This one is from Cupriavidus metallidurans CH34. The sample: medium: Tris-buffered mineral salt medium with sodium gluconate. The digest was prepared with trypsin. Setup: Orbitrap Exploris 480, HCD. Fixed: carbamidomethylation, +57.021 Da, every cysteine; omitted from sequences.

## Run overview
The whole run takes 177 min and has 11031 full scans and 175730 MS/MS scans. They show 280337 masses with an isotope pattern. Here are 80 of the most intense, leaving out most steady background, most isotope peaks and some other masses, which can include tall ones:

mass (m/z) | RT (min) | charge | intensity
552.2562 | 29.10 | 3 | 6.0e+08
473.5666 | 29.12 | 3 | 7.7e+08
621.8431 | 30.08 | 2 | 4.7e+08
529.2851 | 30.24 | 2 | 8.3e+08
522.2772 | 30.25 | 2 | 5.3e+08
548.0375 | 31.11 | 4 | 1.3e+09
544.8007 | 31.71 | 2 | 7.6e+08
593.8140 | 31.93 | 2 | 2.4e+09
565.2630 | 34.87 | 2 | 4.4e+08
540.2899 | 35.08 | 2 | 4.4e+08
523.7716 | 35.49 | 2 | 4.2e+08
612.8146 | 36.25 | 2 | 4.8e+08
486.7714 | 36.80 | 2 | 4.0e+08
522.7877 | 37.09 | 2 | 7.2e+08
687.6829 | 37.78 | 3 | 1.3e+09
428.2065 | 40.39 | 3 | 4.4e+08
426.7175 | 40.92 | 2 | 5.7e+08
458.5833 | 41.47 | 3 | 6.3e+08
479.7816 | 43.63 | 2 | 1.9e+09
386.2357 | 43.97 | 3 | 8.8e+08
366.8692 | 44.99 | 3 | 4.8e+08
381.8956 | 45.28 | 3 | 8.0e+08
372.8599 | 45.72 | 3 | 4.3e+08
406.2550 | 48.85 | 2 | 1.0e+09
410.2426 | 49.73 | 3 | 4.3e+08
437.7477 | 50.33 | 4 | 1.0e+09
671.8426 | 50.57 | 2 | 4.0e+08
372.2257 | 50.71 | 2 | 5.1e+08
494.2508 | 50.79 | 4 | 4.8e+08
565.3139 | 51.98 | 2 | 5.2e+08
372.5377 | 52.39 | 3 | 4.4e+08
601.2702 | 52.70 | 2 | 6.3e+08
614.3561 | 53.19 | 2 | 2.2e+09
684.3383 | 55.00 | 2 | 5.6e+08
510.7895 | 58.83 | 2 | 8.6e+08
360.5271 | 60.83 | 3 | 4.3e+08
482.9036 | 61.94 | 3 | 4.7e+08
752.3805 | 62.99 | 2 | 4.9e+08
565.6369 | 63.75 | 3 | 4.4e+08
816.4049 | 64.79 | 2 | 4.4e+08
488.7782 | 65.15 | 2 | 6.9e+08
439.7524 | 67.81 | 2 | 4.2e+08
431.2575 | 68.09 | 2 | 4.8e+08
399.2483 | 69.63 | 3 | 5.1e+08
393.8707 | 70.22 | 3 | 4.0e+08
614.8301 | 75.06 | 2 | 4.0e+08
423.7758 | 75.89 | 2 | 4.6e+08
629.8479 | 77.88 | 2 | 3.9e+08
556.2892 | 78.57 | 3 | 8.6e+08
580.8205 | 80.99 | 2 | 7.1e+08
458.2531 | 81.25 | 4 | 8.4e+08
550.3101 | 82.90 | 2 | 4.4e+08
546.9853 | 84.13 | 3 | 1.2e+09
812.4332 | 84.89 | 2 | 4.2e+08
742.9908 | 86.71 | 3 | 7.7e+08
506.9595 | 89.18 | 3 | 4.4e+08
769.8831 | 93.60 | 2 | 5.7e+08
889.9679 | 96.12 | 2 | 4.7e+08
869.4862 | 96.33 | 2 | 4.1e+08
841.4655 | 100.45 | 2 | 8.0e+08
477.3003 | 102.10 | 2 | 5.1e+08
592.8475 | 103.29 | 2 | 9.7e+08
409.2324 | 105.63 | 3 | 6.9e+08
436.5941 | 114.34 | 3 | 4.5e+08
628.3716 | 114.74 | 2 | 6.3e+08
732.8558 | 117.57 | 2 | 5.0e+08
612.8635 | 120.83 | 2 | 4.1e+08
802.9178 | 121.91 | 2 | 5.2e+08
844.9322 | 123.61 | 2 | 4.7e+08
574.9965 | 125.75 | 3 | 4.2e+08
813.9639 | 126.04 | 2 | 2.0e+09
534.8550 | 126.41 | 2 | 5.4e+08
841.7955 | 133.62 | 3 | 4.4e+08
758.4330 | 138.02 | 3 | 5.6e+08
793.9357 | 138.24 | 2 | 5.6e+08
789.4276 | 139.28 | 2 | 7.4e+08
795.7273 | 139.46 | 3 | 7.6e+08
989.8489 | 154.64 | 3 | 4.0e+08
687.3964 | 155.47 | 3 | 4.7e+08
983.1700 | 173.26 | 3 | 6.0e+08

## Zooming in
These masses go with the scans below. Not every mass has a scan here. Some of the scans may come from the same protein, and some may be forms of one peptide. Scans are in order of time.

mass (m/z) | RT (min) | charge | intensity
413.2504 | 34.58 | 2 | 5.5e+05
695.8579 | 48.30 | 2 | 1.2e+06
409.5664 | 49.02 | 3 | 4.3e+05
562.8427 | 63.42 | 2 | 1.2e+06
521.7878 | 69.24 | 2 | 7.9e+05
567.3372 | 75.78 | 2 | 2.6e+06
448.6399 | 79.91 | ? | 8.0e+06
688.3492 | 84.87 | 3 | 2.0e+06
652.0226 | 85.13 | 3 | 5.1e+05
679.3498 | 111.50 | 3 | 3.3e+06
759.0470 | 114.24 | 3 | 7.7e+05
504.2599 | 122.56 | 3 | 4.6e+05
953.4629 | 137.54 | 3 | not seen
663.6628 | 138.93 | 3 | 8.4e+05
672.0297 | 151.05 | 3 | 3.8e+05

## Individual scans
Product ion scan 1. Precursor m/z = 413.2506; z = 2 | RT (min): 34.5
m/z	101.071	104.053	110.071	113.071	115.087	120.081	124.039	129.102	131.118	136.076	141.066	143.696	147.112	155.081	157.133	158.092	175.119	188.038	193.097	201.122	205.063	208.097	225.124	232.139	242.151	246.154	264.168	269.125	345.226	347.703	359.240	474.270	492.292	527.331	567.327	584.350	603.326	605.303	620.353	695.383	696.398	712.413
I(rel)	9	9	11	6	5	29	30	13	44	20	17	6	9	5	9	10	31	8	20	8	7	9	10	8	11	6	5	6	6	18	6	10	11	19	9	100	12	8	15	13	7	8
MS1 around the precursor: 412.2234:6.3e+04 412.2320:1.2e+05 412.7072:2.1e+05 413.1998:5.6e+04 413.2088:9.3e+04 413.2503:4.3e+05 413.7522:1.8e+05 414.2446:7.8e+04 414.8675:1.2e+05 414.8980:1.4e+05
Peak identities:
mz,ion
175.119,y1 +R
246.154,y2 +A
359.240,y3 +L
527.331,y5 +PA
264.168,y5²⁺
584.350,y6 +G
712.413,y7 +Q
242.151,b2 +LQ
158.092,y1-NH3
567.327,y6-NH3
695.383,y7-NH3
225.124,b2-NH3
101.071,imm. Q
Proposed peptide: LQGPALAR
Posterior probability: 0.99
From: Allophanate hydrolase subunit 2 (Rmet_0063, Q1LSC7)

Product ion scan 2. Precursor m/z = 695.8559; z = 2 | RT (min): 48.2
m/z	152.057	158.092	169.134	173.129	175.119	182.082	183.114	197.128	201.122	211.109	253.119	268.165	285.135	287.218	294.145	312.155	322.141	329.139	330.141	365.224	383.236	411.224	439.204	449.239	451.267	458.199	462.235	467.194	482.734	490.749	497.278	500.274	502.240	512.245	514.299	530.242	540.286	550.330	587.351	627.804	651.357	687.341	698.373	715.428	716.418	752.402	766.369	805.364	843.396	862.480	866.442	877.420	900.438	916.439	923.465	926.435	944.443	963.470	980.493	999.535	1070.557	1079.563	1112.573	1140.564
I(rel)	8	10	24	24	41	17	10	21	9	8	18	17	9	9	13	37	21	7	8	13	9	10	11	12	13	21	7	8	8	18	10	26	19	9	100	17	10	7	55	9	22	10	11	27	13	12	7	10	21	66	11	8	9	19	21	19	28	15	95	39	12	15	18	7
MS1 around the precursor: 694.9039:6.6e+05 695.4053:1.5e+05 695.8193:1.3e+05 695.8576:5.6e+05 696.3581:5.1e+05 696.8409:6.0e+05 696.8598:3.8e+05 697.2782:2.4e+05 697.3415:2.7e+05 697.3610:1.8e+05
Peak identities:
mz,ion
175.119,y1 +R
514.299,y4 +PLE
651.357,y5 +H
752.402,y6 +T
866.442,y7 +N
923.465,y8 +G
462.235,y8²⁺
980.493,y9 +G
490.749,y9²⁺
1079.563,y10 +V
540.286,y10²⁺
211.109,b2 +(-17.03)-QV
312.155,b3 +T
411.224,b4 +V
877.420,b9
439.204,b9²⁺
158.092,y1-NH3
497.278,y4-NH3
963.470,y9-NH3
294.145,b3-H2O
183.114,a2
687.341,precursor-NH3²⁺
173.129,internal VT-CO
201.122,internal VT
330.141,internal GGNT
Proposed peptide: (-17.03)-QVTVGGNTHPLER
Posterior probability: 0.99
From: ATPase, AAA_3 family MoxR-like ATPase (moxR, Q1LEN5)

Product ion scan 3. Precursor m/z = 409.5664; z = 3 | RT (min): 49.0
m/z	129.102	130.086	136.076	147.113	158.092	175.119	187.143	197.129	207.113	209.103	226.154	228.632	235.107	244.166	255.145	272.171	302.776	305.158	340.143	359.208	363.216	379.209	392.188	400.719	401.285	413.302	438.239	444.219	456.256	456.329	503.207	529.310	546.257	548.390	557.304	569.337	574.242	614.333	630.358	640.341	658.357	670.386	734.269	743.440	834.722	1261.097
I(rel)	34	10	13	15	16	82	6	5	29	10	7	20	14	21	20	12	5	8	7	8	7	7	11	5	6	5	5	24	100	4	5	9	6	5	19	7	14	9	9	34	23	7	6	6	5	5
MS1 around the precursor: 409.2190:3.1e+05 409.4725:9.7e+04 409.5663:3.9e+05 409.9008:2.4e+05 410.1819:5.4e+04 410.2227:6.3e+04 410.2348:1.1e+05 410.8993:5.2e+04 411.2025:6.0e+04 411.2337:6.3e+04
Peak identities:
mz,ion
175.119,y1 +R
272.171,y2 +P
359.208,y3 +S
456.256,y4 +P
228.632,y4²⁺
569.337,y5 +L
670.386,y6 +T
444.219,b4
557.304,b5 +L
658.357,b6 +T
158.092,y1-NH3
255.145,y2-NH3
438.239,y4-H2O
640.341,b6-H2O
529.310,a5
630.358,a6
Proposed peptide: RGETLTLPSPR
Posterior probability: 0.99
From: Allophanate hydrolase subunit 2 (Rmet_0063, Q1LSC7)

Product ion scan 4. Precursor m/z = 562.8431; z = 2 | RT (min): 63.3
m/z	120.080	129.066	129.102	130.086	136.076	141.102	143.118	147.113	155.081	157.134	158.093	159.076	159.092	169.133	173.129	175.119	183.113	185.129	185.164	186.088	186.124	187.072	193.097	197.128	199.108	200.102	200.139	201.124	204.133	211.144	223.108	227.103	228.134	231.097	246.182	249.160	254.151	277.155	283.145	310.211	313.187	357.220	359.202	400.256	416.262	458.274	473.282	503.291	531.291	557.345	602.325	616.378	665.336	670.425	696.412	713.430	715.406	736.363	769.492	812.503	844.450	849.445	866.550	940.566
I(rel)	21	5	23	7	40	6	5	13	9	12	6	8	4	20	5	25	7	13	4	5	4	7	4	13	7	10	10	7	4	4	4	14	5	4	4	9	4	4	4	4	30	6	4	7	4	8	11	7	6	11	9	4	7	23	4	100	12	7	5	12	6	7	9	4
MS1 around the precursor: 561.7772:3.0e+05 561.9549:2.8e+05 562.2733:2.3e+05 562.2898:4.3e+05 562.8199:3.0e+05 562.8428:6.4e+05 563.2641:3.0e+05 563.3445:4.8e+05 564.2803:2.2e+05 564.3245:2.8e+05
Peak identities:
mz,ion
175.119,y1 +R
503.291,y5
616.378,y6 +L
713.430,y7 +P
357.220,y7²⁺
812.503,y8 +V
940.566,y9 +Q
185.129,b2 +LA
313.187,b3 +Q
158.093,y1-NH3
696.412,y7-NH3
157.134,a2
310.211,internal VPL
Proposed peptide: LAQVPLGATVR
Posterior probability: 0.99
From: Allophanate hydrolase subunit 2 (Rmet_0063, Q1LSC7)
Probable second peptide in the scan: EEPVLVVPSR (2+, m/z 562.82): y3 359.202, y4 458.274, y5 557.345, y6 670.425, y7 769.492, y8 866.550

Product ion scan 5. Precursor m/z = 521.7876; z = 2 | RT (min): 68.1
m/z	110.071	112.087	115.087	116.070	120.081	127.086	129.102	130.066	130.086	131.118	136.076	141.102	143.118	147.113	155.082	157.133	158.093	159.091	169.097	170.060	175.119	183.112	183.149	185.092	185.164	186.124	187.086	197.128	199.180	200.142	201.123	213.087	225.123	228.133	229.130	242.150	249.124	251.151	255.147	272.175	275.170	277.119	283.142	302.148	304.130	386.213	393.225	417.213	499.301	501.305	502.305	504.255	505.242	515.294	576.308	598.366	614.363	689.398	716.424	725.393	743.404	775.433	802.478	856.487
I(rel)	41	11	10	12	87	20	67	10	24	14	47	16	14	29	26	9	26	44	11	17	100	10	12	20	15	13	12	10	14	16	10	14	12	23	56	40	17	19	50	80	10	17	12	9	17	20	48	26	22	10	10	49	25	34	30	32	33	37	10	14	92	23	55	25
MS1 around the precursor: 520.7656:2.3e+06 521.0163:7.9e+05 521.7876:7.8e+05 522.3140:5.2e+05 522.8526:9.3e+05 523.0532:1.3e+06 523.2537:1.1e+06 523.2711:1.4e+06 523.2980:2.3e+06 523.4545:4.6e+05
Peak identities:
mz,ion
175.119,y1 +R
272.175,y2 +P
515.294,y5 +GVS
614.363,y6 +V
743.404,y7 +E
856.487,y8 +I
158.093,y1-NH3
255.147,y2-NH3
725.393,y7-H2O
112.087,imm. R-NH3
159.091,imm. W
Proposed peptide: WIEVGVSPR
Posterior probability: 0.99
From: ATPase, AAA_3 family MoxR-like ATPase (moxR, Q1LEN5)

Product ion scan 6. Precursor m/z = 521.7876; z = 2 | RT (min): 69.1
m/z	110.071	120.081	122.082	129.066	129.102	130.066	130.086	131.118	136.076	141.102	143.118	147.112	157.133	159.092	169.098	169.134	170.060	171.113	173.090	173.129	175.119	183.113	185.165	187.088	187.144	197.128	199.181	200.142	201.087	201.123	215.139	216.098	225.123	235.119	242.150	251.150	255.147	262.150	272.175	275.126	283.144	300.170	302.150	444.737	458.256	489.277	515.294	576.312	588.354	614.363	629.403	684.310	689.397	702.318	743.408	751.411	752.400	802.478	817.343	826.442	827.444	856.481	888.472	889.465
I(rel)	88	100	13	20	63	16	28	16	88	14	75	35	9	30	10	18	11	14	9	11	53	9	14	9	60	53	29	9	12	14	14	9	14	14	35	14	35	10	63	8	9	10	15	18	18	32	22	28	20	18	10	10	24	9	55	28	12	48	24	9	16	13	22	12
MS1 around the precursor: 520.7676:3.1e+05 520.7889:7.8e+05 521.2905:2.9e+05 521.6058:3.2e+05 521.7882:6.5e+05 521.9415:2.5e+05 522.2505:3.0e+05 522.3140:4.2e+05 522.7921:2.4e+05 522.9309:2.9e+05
Same precursor as scan 5. The peaks in common include that scan's y1, y2, y5, y6, y7 and y8.
Peak identities:
mz,ion
175.119,y1 +R
272.175,y2 +P
515.294,y5 +GVS
614.363,y6 +V
743.408,y7 +E
856.481,y8 +I
300.170,b2 +WI
255.147,y2-NH3
159.092,imm. W
Proposed peptide: WIEVGVSPR
Posterior probability: 0.99
From: ATPase, AAA_3 family MoxR-like ATPase (moxR, Q1LEN5)

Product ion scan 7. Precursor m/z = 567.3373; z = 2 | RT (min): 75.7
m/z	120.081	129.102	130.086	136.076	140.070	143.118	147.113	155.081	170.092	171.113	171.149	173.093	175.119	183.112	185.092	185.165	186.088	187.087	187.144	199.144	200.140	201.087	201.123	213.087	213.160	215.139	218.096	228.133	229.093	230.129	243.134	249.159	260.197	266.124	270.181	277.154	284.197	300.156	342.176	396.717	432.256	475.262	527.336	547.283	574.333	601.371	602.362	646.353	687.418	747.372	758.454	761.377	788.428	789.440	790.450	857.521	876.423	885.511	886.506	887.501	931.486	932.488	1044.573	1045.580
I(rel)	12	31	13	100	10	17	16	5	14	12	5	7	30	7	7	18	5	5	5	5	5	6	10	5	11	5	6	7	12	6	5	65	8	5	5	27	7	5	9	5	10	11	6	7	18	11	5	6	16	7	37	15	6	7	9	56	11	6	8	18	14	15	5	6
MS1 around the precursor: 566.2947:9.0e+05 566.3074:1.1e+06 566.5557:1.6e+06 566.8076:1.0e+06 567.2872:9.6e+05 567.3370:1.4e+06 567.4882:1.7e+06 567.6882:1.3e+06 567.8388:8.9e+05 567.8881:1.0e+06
Peak identities:
mz,ion
175.119,y1 +R
475.262,y4 +QAT
574.333,y5 +V
687.418,y6 +L
758.454,y7 +A
857.521,y8 +V
277.154,b2 +YI
249.159,a2
143.118,internal VA-CO
155.081,internal AT-H2O
171.113,internal VA
173.093,internal AT
185.165,internal IV-CO
200.140,internal VQ-CO
213.160,internal IV
228.133,internal VQ
284.197,internal IVA
136.076,imm. Y
Proposed peptide: YIVALVQATR
Posterior probability: 0.99
From: ATPase, AAA_3 family MoxR-like ATPase (moxR, Q1LEN5)

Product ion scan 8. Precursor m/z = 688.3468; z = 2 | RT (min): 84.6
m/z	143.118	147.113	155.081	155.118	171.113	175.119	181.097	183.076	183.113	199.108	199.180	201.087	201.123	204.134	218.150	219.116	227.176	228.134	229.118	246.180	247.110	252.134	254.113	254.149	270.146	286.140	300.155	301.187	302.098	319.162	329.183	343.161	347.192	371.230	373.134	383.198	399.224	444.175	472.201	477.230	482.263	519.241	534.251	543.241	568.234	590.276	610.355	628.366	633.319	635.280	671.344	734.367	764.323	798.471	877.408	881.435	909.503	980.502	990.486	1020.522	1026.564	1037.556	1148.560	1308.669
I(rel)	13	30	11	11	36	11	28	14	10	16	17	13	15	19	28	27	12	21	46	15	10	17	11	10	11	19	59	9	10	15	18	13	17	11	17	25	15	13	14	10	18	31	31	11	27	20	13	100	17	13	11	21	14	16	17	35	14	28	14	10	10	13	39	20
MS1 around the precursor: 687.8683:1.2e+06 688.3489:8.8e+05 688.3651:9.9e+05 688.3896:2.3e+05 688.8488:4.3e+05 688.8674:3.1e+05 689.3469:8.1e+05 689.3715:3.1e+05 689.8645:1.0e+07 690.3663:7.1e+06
Peak identities:
mz,ion
175.119,y1 +R
635.280,y5
764.323,y6 +E
877.408,y7 +L
990.486,y8 +L
1148.560,y10 +SA
228.134,b2 +VQ
482.263,b5-NH3
Proposed peptide: VQSALLEAMEER
Posterior probability: 0.90
From: ATPase, AAA_3 family MoxR-like ATPase (moxR, Q1LEN5)

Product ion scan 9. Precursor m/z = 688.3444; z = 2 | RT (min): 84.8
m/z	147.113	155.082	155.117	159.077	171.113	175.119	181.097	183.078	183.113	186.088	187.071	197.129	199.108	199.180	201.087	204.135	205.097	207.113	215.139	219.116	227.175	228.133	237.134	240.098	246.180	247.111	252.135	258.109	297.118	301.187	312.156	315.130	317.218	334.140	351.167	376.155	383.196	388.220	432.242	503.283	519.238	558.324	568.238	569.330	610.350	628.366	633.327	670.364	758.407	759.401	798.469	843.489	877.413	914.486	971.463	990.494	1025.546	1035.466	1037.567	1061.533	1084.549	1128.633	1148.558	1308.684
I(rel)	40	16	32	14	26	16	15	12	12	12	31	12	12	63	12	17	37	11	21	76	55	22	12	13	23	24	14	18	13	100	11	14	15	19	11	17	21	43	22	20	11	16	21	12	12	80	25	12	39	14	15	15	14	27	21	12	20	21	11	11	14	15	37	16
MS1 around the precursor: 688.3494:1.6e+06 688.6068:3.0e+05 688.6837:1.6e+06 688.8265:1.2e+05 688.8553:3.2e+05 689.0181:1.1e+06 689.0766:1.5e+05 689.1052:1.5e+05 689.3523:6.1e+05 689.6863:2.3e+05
Same precursor as scan 8 and at about the same time. Shared peaks include scan 8's b2, y1, y7, y8 and y10.
Peak identities:
mz,ion
175.119,y1 +R
877.413,y7
990.494,y8 +L
1061.533,y9 +A
1148.558,y10 +S
228.133,b2 +VQ
Proposed peptide: VQSALLEAMEER
Posterior probability: 0.90
From: ATPase, AAA_3 family MoxR-like ATPase (moxR, Q1LEN5)

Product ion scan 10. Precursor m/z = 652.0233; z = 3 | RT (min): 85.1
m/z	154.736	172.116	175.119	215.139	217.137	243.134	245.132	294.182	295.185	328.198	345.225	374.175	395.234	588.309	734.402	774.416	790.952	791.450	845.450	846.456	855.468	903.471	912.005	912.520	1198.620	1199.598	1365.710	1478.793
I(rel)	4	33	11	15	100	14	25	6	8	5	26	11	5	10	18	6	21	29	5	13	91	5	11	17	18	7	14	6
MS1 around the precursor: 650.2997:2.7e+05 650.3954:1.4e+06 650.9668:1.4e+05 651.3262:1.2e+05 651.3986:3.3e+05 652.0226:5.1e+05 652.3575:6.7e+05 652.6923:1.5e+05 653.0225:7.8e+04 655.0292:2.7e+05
Peak identities:
mz,ion
175.119,y1 +R
345.225,y3 +LG
588.309,y5 +QD
774.416,y7 +SV
845.450,y8 +A
1198.620,y12
734.402,y14²⁺ +IR
790.952,y15²⁺ +I
855.468,y16²⁺ +E
912.005,y17²⁺ +I
245.132,b2 +MI
374.175,b3 +E
328.198,y3-NH3
846.456,y16-H2O²⁺
217.137,a2
215.139,internal IE-CO
243.134,internal IE
791.450,y15²⁺ M+1
Proposed peptide: MIEIIRPGAQASVQDLGR
Posterior probability: 0.99
From: Allophanate hydrolase subunit 2 (Rmet_0063, Q1LSC7)

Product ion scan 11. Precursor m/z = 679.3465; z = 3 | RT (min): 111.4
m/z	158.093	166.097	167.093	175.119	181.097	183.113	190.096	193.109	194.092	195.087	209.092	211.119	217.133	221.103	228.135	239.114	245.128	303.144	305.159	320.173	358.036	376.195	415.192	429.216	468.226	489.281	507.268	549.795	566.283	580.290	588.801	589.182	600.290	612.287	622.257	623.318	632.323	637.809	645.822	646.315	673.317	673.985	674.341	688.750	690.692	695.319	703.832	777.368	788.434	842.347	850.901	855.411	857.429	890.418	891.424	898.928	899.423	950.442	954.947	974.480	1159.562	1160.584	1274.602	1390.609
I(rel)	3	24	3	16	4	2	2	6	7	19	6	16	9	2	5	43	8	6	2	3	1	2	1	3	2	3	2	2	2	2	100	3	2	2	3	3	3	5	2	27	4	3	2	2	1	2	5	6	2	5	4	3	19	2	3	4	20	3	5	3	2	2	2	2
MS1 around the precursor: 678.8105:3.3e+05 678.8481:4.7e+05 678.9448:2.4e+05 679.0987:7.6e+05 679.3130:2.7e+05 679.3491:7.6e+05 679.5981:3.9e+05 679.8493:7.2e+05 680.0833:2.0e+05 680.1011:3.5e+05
Peak identities: none
Proposed peptide: not identified

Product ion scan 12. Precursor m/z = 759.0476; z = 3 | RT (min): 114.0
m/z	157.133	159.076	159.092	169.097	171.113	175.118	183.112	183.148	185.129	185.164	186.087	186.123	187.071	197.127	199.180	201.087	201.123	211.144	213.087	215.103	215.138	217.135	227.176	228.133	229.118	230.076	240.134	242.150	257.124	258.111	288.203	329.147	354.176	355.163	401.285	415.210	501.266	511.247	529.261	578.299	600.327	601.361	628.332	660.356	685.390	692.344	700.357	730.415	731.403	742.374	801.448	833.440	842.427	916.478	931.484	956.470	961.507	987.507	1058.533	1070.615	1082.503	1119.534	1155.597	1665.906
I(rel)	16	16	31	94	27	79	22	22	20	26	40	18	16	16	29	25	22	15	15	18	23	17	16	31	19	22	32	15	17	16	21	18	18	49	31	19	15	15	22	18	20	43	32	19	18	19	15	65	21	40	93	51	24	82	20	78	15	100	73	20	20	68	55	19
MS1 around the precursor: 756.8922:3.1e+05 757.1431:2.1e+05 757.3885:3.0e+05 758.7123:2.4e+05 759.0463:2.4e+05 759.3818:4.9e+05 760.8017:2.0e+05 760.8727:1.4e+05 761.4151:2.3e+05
Peak identities:
mz,ion
175.118,y1 +R
288.203,y2 +I
401.285,y3 +I
601.361,y5 +AE
730.415,y6 +E
801.448,y7 +A
916.478,y8 +D
987.507,y9 +A
1058.533,y10 +A
1155.597,y11 +P
578.299,y11²⁺
529.261,b4
628.332,b5 +V
742.374,b6 +N
956.470,b8 +VD
1119.534,b9 +Y
511.247,b4-H2O
501.266,a4
159.076,internal AD-CO
169.097,internal PA
187.071,internal AD
199.180,internal II-CO
201.087,internal AE
215.103,internal VD
227.176,internal II
240.134,internal PAA
258.111,internal AAD
329.147,internal NVD
355.163,internal PAAD
Proposed peptide: FLMHVNVDYPAADAEAEIIR via the M+1 peak
Posterior probability: 0.99
From: ATPase, AAA_3 family MoxR-like ATPase (moxR, Q1LEN5)

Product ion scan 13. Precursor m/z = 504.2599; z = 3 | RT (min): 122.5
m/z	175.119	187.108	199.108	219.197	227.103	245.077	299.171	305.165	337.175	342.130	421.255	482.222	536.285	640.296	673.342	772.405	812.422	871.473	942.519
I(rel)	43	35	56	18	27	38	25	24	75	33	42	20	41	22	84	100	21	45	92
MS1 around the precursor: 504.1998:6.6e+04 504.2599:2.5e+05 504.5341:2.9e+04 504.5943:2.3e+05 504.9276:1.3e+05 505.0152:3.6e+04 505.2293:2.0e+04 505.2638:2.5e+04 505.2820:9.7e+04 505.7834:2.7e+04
Peak identities:
mz,ion
175.119,y1 +R
421.255,y3 +VF
536.285,y4 +D
673.342,y5 +H
337.175,y5²⁺
772.405,y6 +V
871.473,y7 +V
942.519,y8 +A
227.103,b2 +PE
342.130,b3 +D
640.296,b6 +VQA
305.165,y2-NH3
199.108,a2
245.077,internal ED
299.171,internal VQA
Proposed peptide: PEDVQAVVHDVFR
Posterior probability: 0.99
From: ATPase, AAA_3 family MoxR-like ATPase (moxR, Q1LEN5)

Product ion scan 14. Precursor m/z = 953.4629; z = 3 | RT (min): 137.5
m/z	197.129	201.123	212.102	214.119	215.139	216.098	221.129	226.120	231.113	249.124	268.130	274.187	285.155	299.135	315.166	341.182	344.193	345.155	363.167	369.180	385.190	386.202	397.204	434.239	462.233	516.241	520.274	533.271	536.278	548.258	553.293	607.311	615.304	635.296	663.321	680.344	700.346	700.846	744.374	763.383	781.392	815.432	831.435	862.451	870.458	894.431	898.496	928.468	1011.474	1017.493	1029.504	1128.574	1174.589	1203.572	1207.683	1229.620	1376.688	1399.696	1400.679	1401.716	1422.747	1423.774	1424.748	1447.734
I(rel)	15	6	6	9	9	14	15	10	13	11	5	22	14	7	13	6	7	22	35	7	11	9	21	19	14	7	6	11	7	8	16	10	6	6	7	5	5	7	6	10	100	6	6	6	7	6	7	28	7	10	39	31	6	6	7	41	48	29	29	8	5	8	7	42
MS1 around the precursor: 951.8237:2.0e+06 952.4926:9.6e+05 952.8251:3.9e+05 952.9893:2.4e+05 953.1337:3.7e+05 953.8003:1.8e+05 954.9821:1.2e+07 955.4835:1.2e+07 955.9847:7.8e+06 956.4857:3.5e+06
Peak identities:
mz,ion
274.187,y2 +VR
536.278,y4 +FD
607.311,y5 +A
744.374,y6 +H
1017.493,y8 +SW
1203.572,y9 +W
1399.696,y11 +PV
700.346,y11²⁺
700.846,y11²⁺ M+1
Proposed peptide: VALTGAECSANLDGVPVWSWHAFDVR via the M+1 peak
Posterior probability: 0.90
From: Allophanate hydrolase subunit 2 (Rmet_0063, Q1LSC7)

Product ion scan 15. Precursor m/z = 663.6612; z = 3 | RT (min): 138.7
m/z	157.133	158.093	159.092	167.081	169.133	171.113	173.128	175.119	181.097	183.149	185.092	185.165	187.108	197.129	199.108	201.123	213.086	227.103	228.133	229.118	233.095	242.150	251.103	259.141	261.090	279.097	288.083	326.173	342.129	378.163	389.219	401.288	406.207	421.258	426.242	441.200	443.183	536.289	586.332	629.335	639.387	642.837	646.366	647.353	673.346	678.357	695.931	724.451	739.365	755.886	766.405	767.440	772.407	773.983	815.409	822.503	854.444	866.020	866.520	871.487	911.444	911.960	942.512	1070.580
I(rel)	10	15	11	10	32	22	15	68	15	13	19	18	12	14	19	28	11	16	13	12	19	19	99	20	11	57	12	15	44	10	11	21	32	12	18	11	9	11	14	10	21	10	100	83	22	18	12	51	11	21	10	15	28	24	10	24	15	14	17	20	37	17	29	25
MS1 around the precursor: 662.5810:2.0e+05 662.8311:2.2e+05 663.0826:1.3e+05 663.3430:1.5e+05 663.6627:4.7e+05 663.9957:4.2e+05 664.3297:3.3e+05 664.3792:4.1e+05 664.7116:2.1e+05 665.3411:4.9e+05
Relative to scan 13, the neutral mass is about 478.20 Da heavier. The peaks in common include scan 13's y1, y3, y4, y5, y6, y7 and y8.
Peak identities:
mz,ion
175.119,y1 +R
421.258,y3 +VF
536.289,y4 +D
673.346,y5 +H
772.407,y6 +V
871.487,y7 +V
942.512,y8 +A
1070.580,y9 +Q
642.837,y11²⁺ +DV
755.886,y13²⁺ +PE
279.097,b2 +DY
378.163,b3 +V
158.093,y1-NH3
854.444,y7-NH3
261.090,b2-H2O
251.103,a2
342.129,internal PED
441.200,internal PEDV
Proposed peptide: DYVTPEDVQAVVHDVFR
Posterior probability: 0.99
From: ATPase, AAA_3 family MoxR-like ATPase (moxR, Q1LEN5)

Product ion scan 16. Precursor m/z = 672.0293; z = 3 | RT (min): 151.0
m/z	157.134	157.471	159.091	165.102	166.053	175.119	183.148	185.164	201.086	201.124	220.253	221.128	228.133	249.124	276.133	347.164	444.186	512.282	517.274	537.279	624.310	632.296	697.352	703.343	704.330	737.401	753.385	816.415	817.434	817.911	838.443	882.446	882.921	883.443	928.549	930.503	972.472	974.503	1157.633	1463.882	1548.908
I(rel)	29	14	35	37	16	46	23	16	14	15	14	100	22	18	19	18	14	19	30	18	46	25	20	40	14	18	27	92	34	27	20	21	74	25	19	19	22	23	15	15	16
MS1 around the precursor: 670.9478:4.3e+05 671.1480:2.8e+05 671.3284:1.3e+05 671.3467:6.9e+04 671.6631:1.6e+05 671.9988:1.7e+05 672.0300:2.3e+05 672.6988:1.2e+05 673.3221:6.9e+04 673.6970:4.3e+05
Peak identities:
mz,ion
175.119,y1 +R
517.274,y4 +EVN
632.296,y5 +D
703.343,y6 +A
816.415,y7 +L
276.133,b2 +FQ
512.282,internal PGPLF
Proposed peptide: FQPGPLFANLILADEVNR
Posterior probability: 0.90
From: ATPase, AAA_3 family MoxR-like ATPase (moxR, Q1LEN5)

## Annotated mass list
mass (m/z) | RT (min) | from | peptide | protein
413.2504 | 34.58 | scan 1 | LQGPALAR | Allophanate hydrolase subunit 2 (Q1LSC7)
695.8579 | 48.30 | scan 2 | (-17.03)-QVTVGGNTHPLER | moxR
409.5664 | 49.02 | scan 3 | RGETLTLPSPR | Allophanate hydrolase subunit 2 (Q1LSC7)
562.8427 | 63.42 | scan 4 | LAQVPLGATVR | Allophanate hydrolase subunit 2 (Q1LSC7)
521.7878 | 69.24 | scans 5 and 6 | WIEVGVSPR | moxR
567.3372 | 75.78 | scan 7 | YIVALVQATR | moxR
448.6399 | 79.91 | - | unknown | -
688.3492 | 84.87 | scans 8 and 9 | VQSALLEAMEER | moxR
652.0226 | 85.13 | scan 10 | MIEIIRPGAQASVQDLGR | Allophanate hydrolase subunit 2 (Q1LSC7)
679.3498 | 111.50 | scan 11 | unknown | -
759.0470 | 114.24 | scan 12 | FLMHVNVDYPAADAEAEIIR via the M+1 peak | moxR
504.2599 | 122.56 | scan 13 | PEDVQAVVHDVFR | moxR
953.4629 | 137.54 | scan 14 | VALTGAECSANLDGVPVWSWHAFDVR via the M+1 peak | Allophanate hydrolase subunit 2 (Q1LSC7)
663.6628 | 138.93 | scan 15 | DYVTPEDVQAVVHDVFR | moxR
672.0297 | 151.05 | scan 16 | FQPGPLFANLILADEVNR | moxR

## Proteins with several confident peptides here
- Scans 1, 3, 4, 10 and 14: 5 peptides of Allophanate hydrolase subunit 2 (Rmet_0063, Q1LSC7). These scans cover residues 1-18, 70-106, 221-228 and 281-291 of its 339 residues.
- Scans 2, 5, 6, 7, 8, 9, 12, 13, 15 and 16: 8 peptides of ATPase, AAA_3 family MoxR-like ATPase (moxR, Q1LEN5). These scans cover residues 94-111, 116-140, 167-186, 232-241, 253-261 and 280-296 of its 326 residues.